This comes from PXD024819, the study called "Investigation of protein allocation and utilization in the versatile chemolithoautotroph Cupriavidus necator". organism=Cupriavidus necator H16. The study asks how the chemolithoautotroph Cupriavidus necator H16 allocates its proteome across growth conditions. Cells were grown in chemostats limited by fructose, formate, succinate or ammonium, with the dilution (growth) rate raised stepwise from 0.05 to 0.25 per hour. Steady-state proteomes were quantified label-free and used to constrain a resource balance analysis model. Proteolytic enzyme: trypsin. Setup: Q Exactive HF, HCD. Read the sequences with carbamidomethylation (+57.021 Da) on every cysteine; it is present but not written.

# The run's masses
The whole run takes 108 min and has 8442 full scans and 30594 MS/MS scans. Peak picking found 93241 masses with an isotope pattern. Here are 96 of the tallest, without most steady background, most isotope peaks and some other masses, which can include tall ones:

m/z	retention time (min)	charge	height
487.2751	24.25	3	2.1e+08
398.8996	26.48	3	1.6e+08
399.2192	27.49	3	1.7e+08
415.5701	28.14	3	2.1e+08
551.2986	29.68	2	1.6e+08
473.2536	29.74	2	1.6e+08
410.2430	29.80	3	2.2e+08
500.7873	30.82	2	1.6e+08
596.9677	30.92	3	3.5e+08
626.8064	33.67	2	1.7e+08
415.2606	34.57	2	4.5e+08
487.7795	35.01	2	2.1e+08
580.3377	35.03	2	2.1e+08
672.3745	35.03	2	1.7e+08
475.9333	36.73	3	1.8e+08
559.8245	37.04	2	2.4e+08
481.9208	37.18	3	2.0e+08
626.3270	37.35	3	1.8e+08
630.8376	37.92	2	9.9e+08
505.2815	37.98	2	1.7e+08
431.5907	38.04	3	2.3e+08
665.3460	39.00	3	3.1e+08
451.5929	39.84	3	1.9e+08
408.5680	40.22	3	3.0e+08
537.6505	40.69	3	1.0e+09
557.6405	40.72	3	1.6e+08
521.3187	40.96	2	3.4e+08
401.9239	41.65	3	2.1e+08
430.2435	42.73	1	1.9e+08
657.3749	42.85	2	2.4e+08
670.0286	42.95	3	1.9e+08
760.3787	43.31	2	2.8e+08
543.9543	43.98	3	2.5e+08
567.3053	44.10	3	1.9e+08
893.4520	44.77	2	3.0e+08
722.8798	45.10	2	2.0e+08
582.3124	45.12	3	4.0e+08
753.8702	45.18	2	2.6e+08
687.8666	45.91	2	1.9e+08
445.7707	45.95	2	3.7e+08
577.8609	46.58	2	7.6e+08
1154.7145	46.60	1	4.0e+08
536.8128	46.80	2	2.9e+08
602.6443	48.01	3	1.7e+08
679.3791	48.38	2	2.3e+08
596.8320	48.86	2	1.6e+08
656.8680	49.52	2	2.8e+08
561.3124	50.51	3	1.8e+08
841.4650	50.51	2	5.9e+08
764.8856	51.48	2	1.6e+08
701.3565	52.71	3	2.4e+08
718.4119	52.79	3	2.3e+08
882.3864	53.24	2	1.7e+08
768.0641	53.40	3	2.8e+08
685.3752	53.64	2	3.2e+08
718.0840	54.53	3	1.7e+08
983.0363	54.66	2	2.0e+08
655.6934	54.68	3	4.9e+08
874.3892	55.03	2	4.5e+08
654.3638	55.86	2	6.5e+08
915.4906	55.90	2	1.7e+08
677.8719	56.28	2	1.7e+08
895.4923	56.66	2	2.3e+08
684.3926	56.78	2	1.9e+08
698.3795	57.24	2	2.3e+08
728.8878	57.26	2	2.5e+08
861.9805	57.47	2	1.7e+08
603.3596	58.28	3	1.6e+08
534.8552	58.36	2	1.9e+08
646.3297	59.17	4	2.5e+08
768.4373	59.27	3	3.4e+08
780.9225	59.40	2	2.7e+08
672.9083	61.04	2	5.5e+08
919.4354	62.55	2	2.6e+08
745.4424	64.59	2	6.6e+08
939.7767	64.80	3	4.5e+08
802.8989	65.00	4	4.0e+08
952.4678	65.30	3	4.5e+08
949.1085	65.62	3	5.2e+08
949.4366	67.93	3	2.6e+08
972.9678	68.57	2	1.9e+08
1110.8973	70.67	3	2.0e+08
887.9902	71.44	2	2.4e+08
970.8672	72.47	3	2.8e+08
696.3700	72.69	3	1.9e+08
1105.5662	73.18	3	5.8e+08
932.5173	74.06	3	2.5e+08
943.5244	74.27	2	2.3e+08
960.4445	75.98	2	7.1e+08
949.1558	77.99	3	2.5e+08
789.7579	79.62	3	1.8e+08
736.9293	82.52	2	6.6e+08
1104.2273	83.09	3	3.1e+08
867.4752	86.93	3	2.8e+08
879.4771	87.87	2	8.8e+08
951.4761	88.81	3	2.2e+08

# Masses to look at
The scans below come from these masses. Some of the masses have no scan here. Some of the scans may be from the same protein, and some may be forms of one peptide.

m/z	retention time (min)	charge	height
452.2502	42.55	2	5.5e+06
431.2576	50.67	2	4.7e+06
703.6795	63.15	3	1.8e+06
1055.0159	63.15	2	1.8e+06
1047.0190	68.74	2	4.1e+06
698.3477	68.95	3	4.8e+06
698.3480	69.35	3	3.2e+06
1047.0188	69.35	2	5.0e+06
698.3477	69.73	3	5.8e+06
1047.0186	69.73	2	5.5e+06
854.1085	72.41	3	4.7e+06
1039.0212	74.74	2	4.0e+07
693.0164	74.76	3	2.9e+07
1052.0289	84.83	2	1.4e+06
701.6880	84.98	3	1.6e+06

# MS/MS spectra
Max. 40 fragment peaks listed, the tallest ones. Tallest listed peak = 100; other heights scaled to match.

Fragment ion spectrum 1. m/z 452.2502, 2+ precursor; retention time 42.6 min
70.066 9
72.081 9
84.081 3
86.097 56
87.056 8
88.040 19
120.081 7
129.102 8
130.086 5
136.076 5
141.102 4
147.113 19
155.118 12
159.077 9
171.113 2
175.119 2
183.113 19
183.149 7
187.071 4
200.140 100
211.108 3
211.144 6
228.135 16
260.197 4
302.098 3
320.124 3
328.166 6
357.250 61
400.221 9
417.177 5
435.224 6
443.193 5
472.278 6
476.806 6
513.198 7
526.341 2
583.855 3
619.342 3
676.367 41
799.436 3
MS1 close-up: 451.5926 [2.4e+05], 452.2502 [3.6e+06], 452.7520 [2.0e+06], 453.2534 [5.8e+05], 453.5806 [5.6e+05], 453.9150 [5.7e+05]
Interpretation: NLGFDPLK
Match confidence: firm, 99%
Peaks accounted for:
m/z 200.14: a2+
m/z 357.25: y3+
m/z 86.10: L/I immonium
m/z 676.37: y6+
m/z 88.04: D immonium
m/z 147.11: y1+
m/z 228.14: b2+
m/z 70.07: P immonium
m/z 87.06: a1+
m/z 129.10: y1-H2O+
m/z 183.15: int PL-CO
m/z 120.08: F immonium
m/z 211.14: int PL
m/z 472.28: y4+
m/z 130.09: y1-NH3+
m/z 417.18: int GFDP
m/z 260.20: y2+
m/z 211.11: b2-NH3+
m/z 619.34: y5+
m/z 84.08: K-NH3 immonium
m/z 320.12: int GFD
m/z 171.11: int LG

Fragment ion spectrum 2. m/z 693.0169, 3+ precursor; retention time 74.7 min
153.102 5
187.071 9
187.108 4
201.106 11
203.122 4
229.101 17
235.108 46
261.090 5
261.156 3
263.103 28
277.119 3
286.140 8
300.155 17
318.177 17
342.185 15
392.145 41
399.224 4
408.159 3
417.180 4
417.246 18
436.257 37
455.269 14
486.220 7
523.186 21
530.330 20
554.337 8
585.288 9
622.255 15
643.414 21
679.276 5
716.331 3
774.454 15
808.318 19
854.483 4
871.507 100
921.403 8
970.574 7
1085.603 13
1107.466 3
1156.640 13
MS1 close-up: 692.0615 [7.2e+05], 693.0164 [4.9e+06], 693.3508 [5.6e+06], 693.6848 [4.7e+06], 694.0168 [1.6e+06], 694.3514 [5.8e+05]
Interpretation: DFEMVGEIADVPMILVGNK
Match confidence: firm, 99%
Peaks accounted for:
m/z 871.51: y8+
m/z 235.11: a2+
m/z 392.15: b3+
m/z 436.26: y8++
m/z 263.10: b2+
m/z 523.19: b4+
m/z 643.41: y6+
m/z 530.33: y5+
m/z 808.32: b7+
m/z 417.25: y4+
m/z 318.18: y3+
m/z 300.16: int GEI
m/z 229.10: int PM
m/z 342.19: int PMI
m/z 622.26: b5+
m/z 774.45: y7+
m/z 455.27: int PMIL
m/z 1085.60: y10+
m/z 1156.64: y11+
m/z 201.11: int PM-CO
m/z 187.07: int GE
m/z 554.34: int PMILV
m/z 921.40: b8+
m/z 286.14: int VGE
m/z 970.57: y9+
m/z 261.09: int EM
m/z 679.28: b6+
m/z 854.48: y8-NH3+
m/z 417.18: int EMVG
m/z 399.22: int VGEI
m/z 261.16: y2+
m/z 277.12: int FE
m/z 408.16: int FEM
m/z 1107.47: b10+

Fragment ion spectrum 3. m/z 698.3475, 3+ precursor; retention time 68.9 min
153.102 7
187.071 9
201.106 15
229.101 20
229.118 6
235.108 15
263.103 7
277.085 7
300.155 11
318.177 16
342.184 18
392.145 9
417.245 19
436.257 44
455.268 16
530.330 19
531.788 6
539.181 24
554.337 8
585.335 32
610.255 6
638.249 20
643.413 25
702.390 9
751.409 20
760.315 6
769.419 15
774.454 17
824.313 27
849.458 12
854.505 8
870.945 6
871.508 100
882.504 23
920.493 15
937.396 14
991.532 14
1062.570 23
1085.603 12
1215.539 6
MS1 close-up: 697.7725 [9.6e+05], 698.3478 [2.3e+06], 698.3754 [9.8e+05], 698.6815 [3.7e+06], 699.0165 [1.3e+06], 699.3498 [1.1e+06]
Against scan 2, the neutral mass is about 15.99 Da heavier. Shared peaks include scan 2's y3+, y4+, y5+, y6+, y7+, y8+, y8++ and y10+. Moved by the same mass: that scan's b4+ to 539.18, b5+ to 638.25, b7+ to 824.31, b8+ to 937.40.
Interpretation: DFEM[Oxidation]VGEIADVPMILVGNK
Match confidence: firm, 99%
Peaks accounted for:
m/z 871.51: y8+
m/z 436.26: y8++
m/z 824.31: b7+
m/z 643.41: y6+
m/z 539.18: b4+
m/z 638.25: b5+
m/z 229.10: int PM
m/z 417.25: y4+
m/z 530.33: y5+
m/z 342.18: int PMI
m/z 774.45: y7+
m/z 318.18: y3+
m/z 455.27: int PMIL
m/z 769.42: y15-NH3++
m/z 235.11: a2+
m/z 201.11: int PM-CO
m/z 937.40: b8+
m/z 1085.60: y10+
m/z 300.16: int GEI
m/z 187.07: int GE
m/z 392.15: b3+
m/z 554.34: int PMILV
m/z 277.09: int EM[Oxidation]
m/z 263.10: b2+
m/z 760.32: b7-CH4SO+
m/z 610.26: a5+

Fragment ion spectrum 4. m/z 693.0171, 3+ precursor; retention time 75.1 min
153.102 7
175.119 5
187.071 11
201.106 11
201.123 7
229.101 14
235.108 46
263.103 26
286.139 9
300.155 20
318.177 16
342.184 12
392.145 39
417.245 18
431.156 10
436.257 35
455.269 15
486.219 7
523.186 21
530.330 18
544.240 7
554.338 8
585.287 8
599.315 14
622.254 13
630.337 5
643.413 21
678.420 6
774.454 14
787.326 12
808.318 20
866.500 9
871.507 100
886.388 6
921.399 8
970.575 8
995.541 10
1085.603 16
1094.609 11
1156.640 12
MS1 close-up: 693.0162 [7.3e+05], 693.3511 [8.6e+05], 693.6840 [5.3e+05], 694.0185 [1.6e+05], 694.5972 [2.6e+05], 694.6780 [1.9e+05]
Same precursor as scan 2 and at about the same time. Shared peaks include scan 2's y5+, y6+, y7+, y8+, y8++, y9+, y10+ and y11+.
Interpretation: DFEMVGEIADVPMILVGNK
Match confidence: firm, 99%
Peaks accounted for:
m/z 871.51: y8+
m/z 235.11: a2+
m/z 392.15: b3+
m/z 436.26: y8++
m/z 263.10: b2+
m/z 523.19: b4+
m/z 643.41: y6+
m/z 808.32: b7+
m/z 300.16: int GEI
m/z 530.33: y5+
m/z 417.25: y4+
m/z 318.18: y3+
m/z 1085.60: y10+
m/z 455.27: int PMIL
m/z 774.45: y7+
m/z 229.10: int PM
m/z 622.25: b5+
m/z 342.18: int PMI
m/z 1156.64: y11+
m/z 201.11: int PM-CO
m/z 187.07: int GE
m/z 286.14: int VGE
m/z 921.40: b8+
m/z 554.34: int PMILV
m/z 970.58: y9+

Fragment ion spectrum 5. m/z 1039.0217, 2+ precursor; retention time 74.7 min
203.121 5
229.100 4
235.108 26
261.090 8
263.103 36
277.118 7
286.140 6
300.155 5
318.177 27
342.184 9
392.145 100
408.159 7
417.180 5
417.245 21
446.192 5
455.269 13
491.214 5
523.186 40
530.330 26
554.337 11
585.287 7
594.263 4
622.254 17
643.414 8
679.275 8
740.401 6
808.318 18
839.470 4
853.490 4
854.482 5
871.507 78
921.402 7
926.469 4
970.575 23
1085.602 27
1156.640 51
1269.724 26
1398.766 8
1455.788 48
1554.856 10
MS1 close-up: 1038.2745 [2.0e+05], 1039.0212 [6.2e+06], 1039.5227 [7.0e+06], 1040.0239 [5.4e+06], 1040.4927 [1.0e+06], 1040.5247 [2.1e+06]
Same neutral mass as scan 2, at another charge and at about the same time. The peaks in common include scan 2's y3+, y4+, y5+, y6+, y8+, y9+, y10+ and y11+.
Interpretation: DFEMVGEIADVPMILVGNK
Match confidence: firm, 99%
Peaks accounted for:
m/z 392.15: b3+
m/z 871.51: y8+
m/z 1156.64: y11+
m/z 1455.79: y14+
m/z 523.19: b4+
m/z 263.10: b2+
m/z 1085.60: y10+
m/z 318.18: y3+
m/z 530.33: y5+
m/z 235.11: a2+
m/z 1269.72: y12+
m/z 970.58: y9+
m/z 417.25: y4+
m/z 808.32: b7+
m/z 622.25: b5+
m/z 455.27: int PMIL
m/z 554.34: int PMILV
m/z 1554.86: y15+
m/z 342.18: int PMI
m/z 643.41: y6+
m/z 261.09: int EM
m/z 1398.77: y13+
m/z 679.28: b6+
m/z 277.12: int FE
m/z 408.16: int FEM
m/z 921.40: b8+
m/z 286.14: int VGE
m/z 854.48: y8-NH3+
m/z 417.18: int EMVG
m/z 300.16: int GEI
m/z 229.10: int PM
m/z 594.26: a5+

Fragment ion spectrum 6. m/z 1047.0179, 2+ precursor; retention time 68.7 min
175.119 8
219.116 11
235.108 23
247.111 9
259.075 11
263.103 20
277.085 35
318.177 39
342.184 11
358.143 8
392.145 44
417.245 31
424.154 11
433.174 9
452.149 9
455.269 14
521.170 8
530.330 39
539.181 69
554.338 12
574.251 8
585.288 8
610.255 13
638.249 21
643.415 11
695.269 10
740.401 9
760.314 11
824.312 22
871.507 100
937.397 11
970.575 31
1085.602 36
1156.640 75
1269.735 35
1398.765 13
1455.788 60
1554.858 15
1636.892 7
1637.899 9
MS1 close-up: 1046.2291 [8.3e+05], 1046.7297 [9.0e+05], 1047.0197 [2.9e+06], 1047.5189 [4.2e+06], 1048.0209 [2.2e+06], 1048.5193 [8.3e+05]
Same neutral mass as scan 3, at another charge and at about the same time. Recurring here: scan 3's b7+, b8+, y3+, y4+, y5+, y6+, y8+ and y10+.
Interpretation: DFEM[Oxidation]VGEIADVPMILVGNK
Match confidence: firm, 99%
Peaks accounted for:
m/z 871.51: y8+
m/z 1156.64: y11+
m/z 539.18: b4+
m/z 1455.79: y14+
m/z 392.15: b3+
m/z 318.18: y3+
m/z 530.33: y5+
m/z 1085.60: y10+
m/z 277.09: int EM[Oxidation]
m/z 417.25: y4+
m/z 970.58: y9+
m/z 235.11: a2+
m/z 824.31: b7+
m/z 638.25: b5+
m/z 263.10: b2+
m/z 1554.86: y15+
m/z 455.27: int PMIL
m/z 1398.77: y13+
m/z 610.26: a5+
m/z 554.34: int PMILV
m/z 643.42: y6+
m/z 937.40: b8+
m/z 760.31: b7-CH4SO+
m/z 219.12: int M[Oxidation]V-CO
m/z 259.08: int EM[Oxidation]-H2O
m/z 342.18: int PMI
m/z 424.15: int FEM[Oxidation]
m/z 695.27: b6+
m/z 433.17: int EM[Oxidation]VG
m/z 247.11: int M[Oxidation]V
m/z 1637.90: y16-CH4SO+
m/z 521.17: b4-H2O+
m/z 574.25: b5-CH4SO+

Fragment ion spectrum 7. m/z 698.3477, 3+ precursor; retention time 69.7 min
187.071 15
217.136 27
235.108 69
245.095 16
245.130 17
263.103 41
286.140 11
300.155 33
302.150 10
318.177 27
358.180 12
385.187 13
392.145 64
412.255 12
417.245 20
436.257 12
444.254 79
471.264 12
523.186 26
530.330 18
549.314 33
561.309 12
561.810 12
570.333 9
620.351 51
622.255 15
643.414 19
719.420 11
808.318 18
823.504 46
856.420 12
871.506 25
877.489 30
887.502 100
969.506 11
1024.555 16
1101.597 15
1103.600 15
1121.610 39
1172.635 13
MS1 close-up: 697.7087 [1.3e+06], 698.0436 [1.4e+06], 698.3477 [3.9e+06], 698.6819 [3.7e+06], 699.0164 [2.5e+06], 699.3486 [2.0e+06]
Same neutral mass as scan 6, in a different charge state. A modification may sit on another residue here, which would move the fragments between the two sites. Shared peaks include that scan's b2+, b3+, y3+, y4+, y5+ and y6+.
Interpretation: DFEMVGEIADVPM[Oxidation]ILVGNK
Match confidence: firm, 99%
Peaks accounted for:
m/z 887.50: y8+
m/z 444.25: y8++
m/z 235.11: a2+
m/z 392.15: b3+
m/z 823.50: y8-CH4SO+
m/z 263.10: b2+
m/z 300.16: int GEI
m/z 318.18: y3+
m/z 523.19: b4+
m/z 417.25: y4+
m/z 643.41: y6+
m/z 530.33: y5+
m/z 808.32: b7+
m/z 245.10: b2-H2O+
m/z 1101.60: y10+
m/z 622.26: b5+
m/z 187.07: int GE
m/z 1172.64: y11+
m/z 358.18: int PM[Oxidation]I
m/z 412.26: y8-CH4SO++
m/z 471.26: int PM[Oxidation]IL
m/z 286.14: int VGE
m/z 570.33: int PM[Oxidation]ILV

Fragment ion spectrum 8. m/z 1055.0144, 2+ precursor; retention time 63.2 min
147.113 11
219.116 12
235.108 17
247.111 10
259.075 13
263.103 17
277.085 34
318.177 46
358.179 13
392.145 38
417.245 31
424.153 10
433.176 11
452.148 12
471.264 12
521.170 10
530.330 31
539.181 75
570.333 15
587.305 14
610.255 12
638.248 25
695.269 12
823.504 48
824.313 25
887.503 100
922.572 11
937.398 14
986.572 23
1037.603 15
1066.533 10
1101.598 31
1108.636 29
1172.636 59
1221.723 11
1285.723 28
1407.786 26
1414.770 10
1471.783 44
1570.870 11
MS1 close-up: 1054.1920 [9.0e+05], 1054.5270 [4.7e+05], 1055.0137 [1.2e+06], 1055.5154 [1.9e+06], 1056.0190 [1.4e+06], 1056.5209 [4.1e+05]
Against scan 7, the neutral mass is about 15.99 Da heavier. Recurring here: scan 7's b2+, b3+, y3+, y4+, y5+, y8+, y10+ and y11+. Shifted by that mass: that scan's b4+ to 539.18, b5+ to 638.25, b7+ to 824.31.
Interpretation: DFEM[Oxidation]VGEIADVPM[Oxidation]ILVGNK
Match confidence: firm, 99%
Peaks accounted for:
m/z 887.50: y8+
m/z 539.18: b4+
m/z 1172.64: y11+
m/z 823.50: y8-CH4SO+
m/z 318.18: y3+
m/z 1471.78: y14+
m/z 392.15: b3+
m/z 277.09: int EM[Oxidation]
m/z 530.33: y5+
m/z 1101.60: y10+
m/z 417.25: y4+
m/z 1108.64: y11-CH4SO+
m/z 1285.72: y12+
m/z 1407.79: y14-CH4SO+
m/z 824.31: b7+
m/z 638.25: b5+
m/z 986.57: y9+
m/z 263.10: b2+
m/z 235.11: a2+
m/z 1037.60: y10-CH4SO+
m/z 570.33: int PM[Oxidation]ILV
m/z 937.40: b8+
m/z 358.18: int PM[Oxidation]I
m/z 259.08: int EM[Oxidation]-H2O
m/z 610.26: a5+
m/z 219.12: int M[Oxidation]V-CO
m/z 471.26: int PM[Oxidation]IL
m/z 695.27: b6+
m/z 1221.72: y12-CH4SO+
m/z 922.57: y9-CH4SO+
m/z 433.18: int EM[Oxidation]VG
m/z 147.11: y1+
m/z 521.17: b4-H2O+
m/z 1414.77: y13+
m/z 424.15: int FEM[Oxidation]
m/z 247.11: int M[Oxidation]V

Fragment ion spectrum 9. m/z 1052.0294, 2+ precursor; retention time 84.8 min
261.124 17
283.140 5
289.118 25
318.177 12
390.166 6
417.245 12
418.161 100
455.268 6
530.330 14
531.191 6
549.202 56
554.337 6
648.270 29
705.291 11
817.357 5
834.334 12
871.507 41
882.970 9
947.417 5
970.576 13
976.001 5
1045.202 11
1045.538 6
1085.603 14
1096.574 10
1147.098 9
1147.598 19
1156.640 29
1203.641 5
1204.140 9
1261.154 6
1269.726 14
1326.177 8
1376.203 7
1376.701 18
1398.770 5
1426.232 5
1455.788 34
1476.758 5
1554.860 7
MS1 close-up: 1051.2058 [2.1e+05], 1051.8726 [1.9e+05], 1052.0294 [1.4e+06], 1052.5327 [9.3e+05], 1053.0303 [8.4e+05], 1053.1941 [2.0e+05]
Compared with scan 4, the neutral mass is about 26.01 Da heavier. Recurring here: that scan's y3+, y4+, y5+, y8+, y9+, y10+ and y11+. Shifted by that mass: scan 4's b2+ to 289.12, b3+ to 418.16, b4+ to 549.20, b5+ to 648.27, b7+ to 834.33.
Interpretation: [Delta:H(2)C(2)]-DFEMVGEIADVPMILVGNK
Match confidence: good, 90%
Peaks accounted for:
m/z 418.16: b3+
m/z 549.20: b4+
m/z 871.51: y8+
m/z 1455.79: y14+
m/z 648.27: b5+
m/z 1156.64: y11+
m/z 289.12: b2+
m/z 261.12: a2+
m/z 1085.60: y10+
m/z 530.33: y5+
m/z 1269.73: y12+
m/z 970.58: y9+
m/z 318.18: y3+
m/z 834.33: b7+
m/z 417.25: y4+
m/z 705.29: b6+
m/z 1554.86: y15+
m/z 554.34: int PMILV
m/z 390.17: a3+
m/z 531.19: b4-H2O+
m/z 455.27: int PMIL
m/z 1398.77: y13+
m/z 947.42: b8+

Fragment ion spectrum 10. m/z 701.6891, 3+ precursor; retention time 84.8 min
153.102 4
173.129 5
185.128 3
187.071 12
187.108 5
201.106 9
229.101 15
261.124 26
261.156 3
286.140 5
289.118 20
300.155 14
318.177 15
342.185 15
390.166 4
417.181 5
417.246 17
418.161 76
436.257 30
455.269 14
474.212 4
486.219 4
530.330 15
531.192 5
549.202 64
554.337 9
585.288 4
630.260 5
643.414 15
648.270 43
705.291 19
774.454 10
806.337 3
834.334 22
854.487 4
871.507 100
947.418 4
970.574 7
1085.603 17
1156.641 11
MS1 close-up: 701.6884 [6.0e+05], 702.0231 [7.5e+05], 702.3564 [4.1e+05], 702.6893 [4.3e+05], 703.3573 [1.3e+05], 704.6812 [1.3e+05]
The same neutral mass as scan 9, at another charge and at about the same time. Shared peaks include scan 9's b8+, y3+, y4+, y5+, y8+, y9+, y10+ and y11+.
Interpretation: [Delta:H(2)C(2)]-DFEMVGEIADVPMILVGNK
Match confidence: good, 90%
Peaks accounted for:
m/z 871.51: y8+
m/z 418.16: b3+
m/z 549.20: b4+
m/z 648.27: b5+
m/z 436.26: y8++
m/z 261.12: a2+
m/z 834.33: b7+
m/z 289.12: b2+
m/z 705.29: b6+
m/z 1085.60: y10+
m/z 417.25: y4+
m/z 643.41: y6+
m/z 229.10: int PM
m/z 530.33: y5+
m/z 342.19: int PMI
m/z 318.18: y3+
m/z 455.27: int PMIL
m/z 300.16: int GEI
m/z 187.07: int GE
m/z 1156.64: y11+
m/z 774.45: y7+
m/z 201.11: int PM-CO
m/z 554.34: int PMILV
m/z 970.57: y9+
m/z 531.19: b4-H2O+
m/z 417.18: int EMVG
m/z 630.26: b5-H2O+
m/z 286.14: int VGE
m/z 947.42: b8+
m/z 854.49: y8-NH3+
m/z 390.17: a3+
m/z 806.34: a7+
m/z 261.16: y2+
m/z 185.13: int IA

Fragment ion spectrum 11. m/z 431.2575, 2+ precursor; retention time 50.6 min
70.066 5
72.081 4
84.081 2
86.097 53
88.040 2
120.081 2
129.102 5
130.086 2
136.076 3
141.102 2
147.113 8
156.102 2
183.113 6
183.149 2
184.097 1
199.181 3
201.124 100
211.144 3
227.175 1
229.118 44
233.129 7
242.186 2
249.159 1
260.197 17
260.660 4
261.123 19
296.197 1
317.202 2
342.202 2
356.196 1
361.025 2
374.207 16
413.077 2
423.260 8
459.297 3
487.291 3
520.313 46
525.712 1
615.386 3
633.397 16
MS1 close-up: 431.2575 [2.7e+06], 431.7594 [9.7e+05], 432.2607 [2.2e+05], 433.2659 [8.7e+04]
Interpretation: DLLPYLK
Match confidence: fair, 65%
Close rivals: DLLPYIK (speculative, 35%)
Leucine and isoleucine cannot be told apart here.
Peaks accounted for under the best match:
m/z 201.12: a2+
m/z 86.10: L/I immonium
m/z 520.31: y4+
m/z 229.12: b2+
m/z 261.12: int PY
m/z 260.20: y2+
m/z 633.40: y5+
m/z 374.21: int LPY
m/z 147.11: y1+
m/z 423.26: y3+
m/z 233.13: int PY-CO
m/z 70.07: P immonium
m/z 129.10: y1-H2O+
m/z 260.66: y4++
m/z 211.14: int LP
m/z 136.08: Y immonium
m/z 199.18: int LL-CO
m/z 487.29: int LLPY
m/z 88.04: a1+
m/z 183.15: int LP-CO
m/z 242.19: y2-H2O+
m/z 130.09: y1-NH3+
m/z 342.20: b3+
m/z 84.08: K-NH3 immonium
m/z 317.20: y5++
m/z 227.18: int LL

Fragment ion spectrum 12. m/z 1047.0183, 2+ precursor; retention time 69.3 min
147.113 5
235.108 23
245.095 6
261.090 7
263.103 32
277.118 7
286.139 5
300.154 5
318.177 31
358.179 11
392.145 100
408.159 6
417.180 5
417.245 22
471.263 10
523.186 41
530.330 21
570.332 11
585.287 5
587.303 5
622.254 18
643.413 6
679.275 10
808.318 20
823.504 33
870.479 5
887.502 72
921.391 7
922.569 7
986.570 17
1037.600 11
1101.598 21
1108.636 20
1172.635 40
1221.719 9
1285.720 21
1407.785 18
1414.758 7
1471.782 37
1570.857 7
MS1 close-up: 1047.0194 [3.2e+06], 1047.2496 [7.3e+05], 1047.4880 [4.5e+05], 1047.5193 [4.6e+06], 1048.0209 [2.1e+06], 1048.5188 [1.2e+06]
The same neutral mass as scan 7, at another charge and at about the same time. Shared peaks include that scan's b7+, y3+, y4+, y5+, y6+, y8+, y10+ and y11+.
Interpretation: DFEMVGEIADVPM[Oxidation]ILVGNK
Match confidence: firm, 99%
Peaks accounted for:
m/z 392.15: b3+
m/z 887.50: y8+
m/z 523.19: b4+
m/z 1172.64: y11+
m/z 1471.78: y14+
m/z 823.50: y8-CH4SO+
m/z 263.10: b2+
m/z 318.18: y3+
m/z 235.11: a2+
m/z 417.25: y4+
m/z 1101.60: y10+
m/z 1285.72: y12+
m/z 530.33: y5+
m/z 808.32: b7+
m/z 1108.64: y11-CH4SO+
m/z 622.25: b5+
m/z 1407.79: y14-CH4SO+
m/z 986.57: y9+
m/z 1037.60: y10-CH4SO+
m/z 358.18: int PM[Oxidation]I
m/z 570.33: int PM[Oxidation]ILV
m/z 679.28: b6+
m/z 471.26: int PM[Oxidation]IL
m/z 1221.72: y12-CH4SO+
m/z 922.57: y9-CH4SO+
m/z 277.12: int FE
m/z 261.09: int EM
m/z 1414.76: y13+
m/z 1570.86: y15+
m/z 408.16: int FEM
m/z 643.41: y6+
m/z 245.10: b2-H2O+
m/z 147.11: y1+
m/z 286.14: int VGE
m/z 417.18: int EMVG
m/z 300.15: int GEI
m/z 870.48: y8-NH3+

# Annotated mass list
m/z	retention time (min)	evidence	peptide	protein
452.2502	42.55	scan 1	NLGFDPLK	Probable extra-cytoplasmic solute receptor (Q0KF71)
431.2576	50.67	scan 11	DLLPYLK (I or L uncertain)	Probable extra-cytoplasmic solute receptor (Q0KF71)
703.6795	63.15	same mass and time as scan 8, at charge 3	DFEM[Oxidation]VGEIADVPM[Oxidation]ILVGNK	Probable extra-cytoplasmic solute receptor (Q0KF71)
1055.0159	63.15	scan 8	DFEM[Oxidation]VGEIADVPM[Oxidation]ILVGNK	Probable extra-cytoplasmic solute receptor (Q0KF71)
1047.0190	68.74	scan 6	DFEM[Oxidation]VGEIADVPMILVGNK	Probable extra-cytoplasmic solute receptor (Q0KF71)
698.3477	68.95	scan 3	DFEM[Oxidation]VGEIADVPMILVGNK	Probable extra-cytoplasmic solute receptor (Q0KF71)
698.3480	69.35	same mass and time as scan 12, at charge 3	DFEMVGEIADVPM[Oxidation]ILVGNK	Probable extra-cytoplasmic solute receptor (Q0KF71)
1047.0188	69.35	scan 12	DFEMVGEIADVPM[Oxidation]ILVGNK	Probable extra-cytoplasmic solute receptor (Q0KF71)
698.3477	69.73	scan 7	DFEMVGEIADVPM[Oxidation]ILVGNK	Probable extra-cytoplasmic solute receptor (Q0KF71)
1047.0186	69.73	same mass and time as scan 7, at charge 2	DFEMVGEIADVPM[Oxidation]ILVGNK	Probable extra-cytoplasmic solute receptor (Q0KF71)
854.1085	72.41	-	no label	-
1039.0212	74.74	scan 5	DFEMVGEIADVPMILVGNK	Probable extra-cytoplasmic solute receptor (Q0KF71)
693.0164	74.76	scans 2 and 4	DFEMVGEIADVPMILVGNK	Probable extra-cytoplasmic solute receptor (Q0KF71)
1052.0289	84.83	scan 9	[Delta:H(2)C(2)]-DFEMVGEIADVPMILVGNK	Probable extra-cytoplasmic solute receptor (Q0KF71)
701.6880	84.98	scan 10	[Delta:H(2)C(2)]-DFEMVGEIADVPMILVGNK	Probable extra-cytoplasmic solute receptor (Q0KF71)

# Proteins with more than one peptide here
- Scans 1, 2, 3, 4, 5, 6, 7, 8, 9, 10, 11 and 12: 3 peptides of Probable extra-cytoplasmic solute receptor (H16_A0198, Q0KF71). These scans cover residues 108-134 and 143-149 of its 328 residues.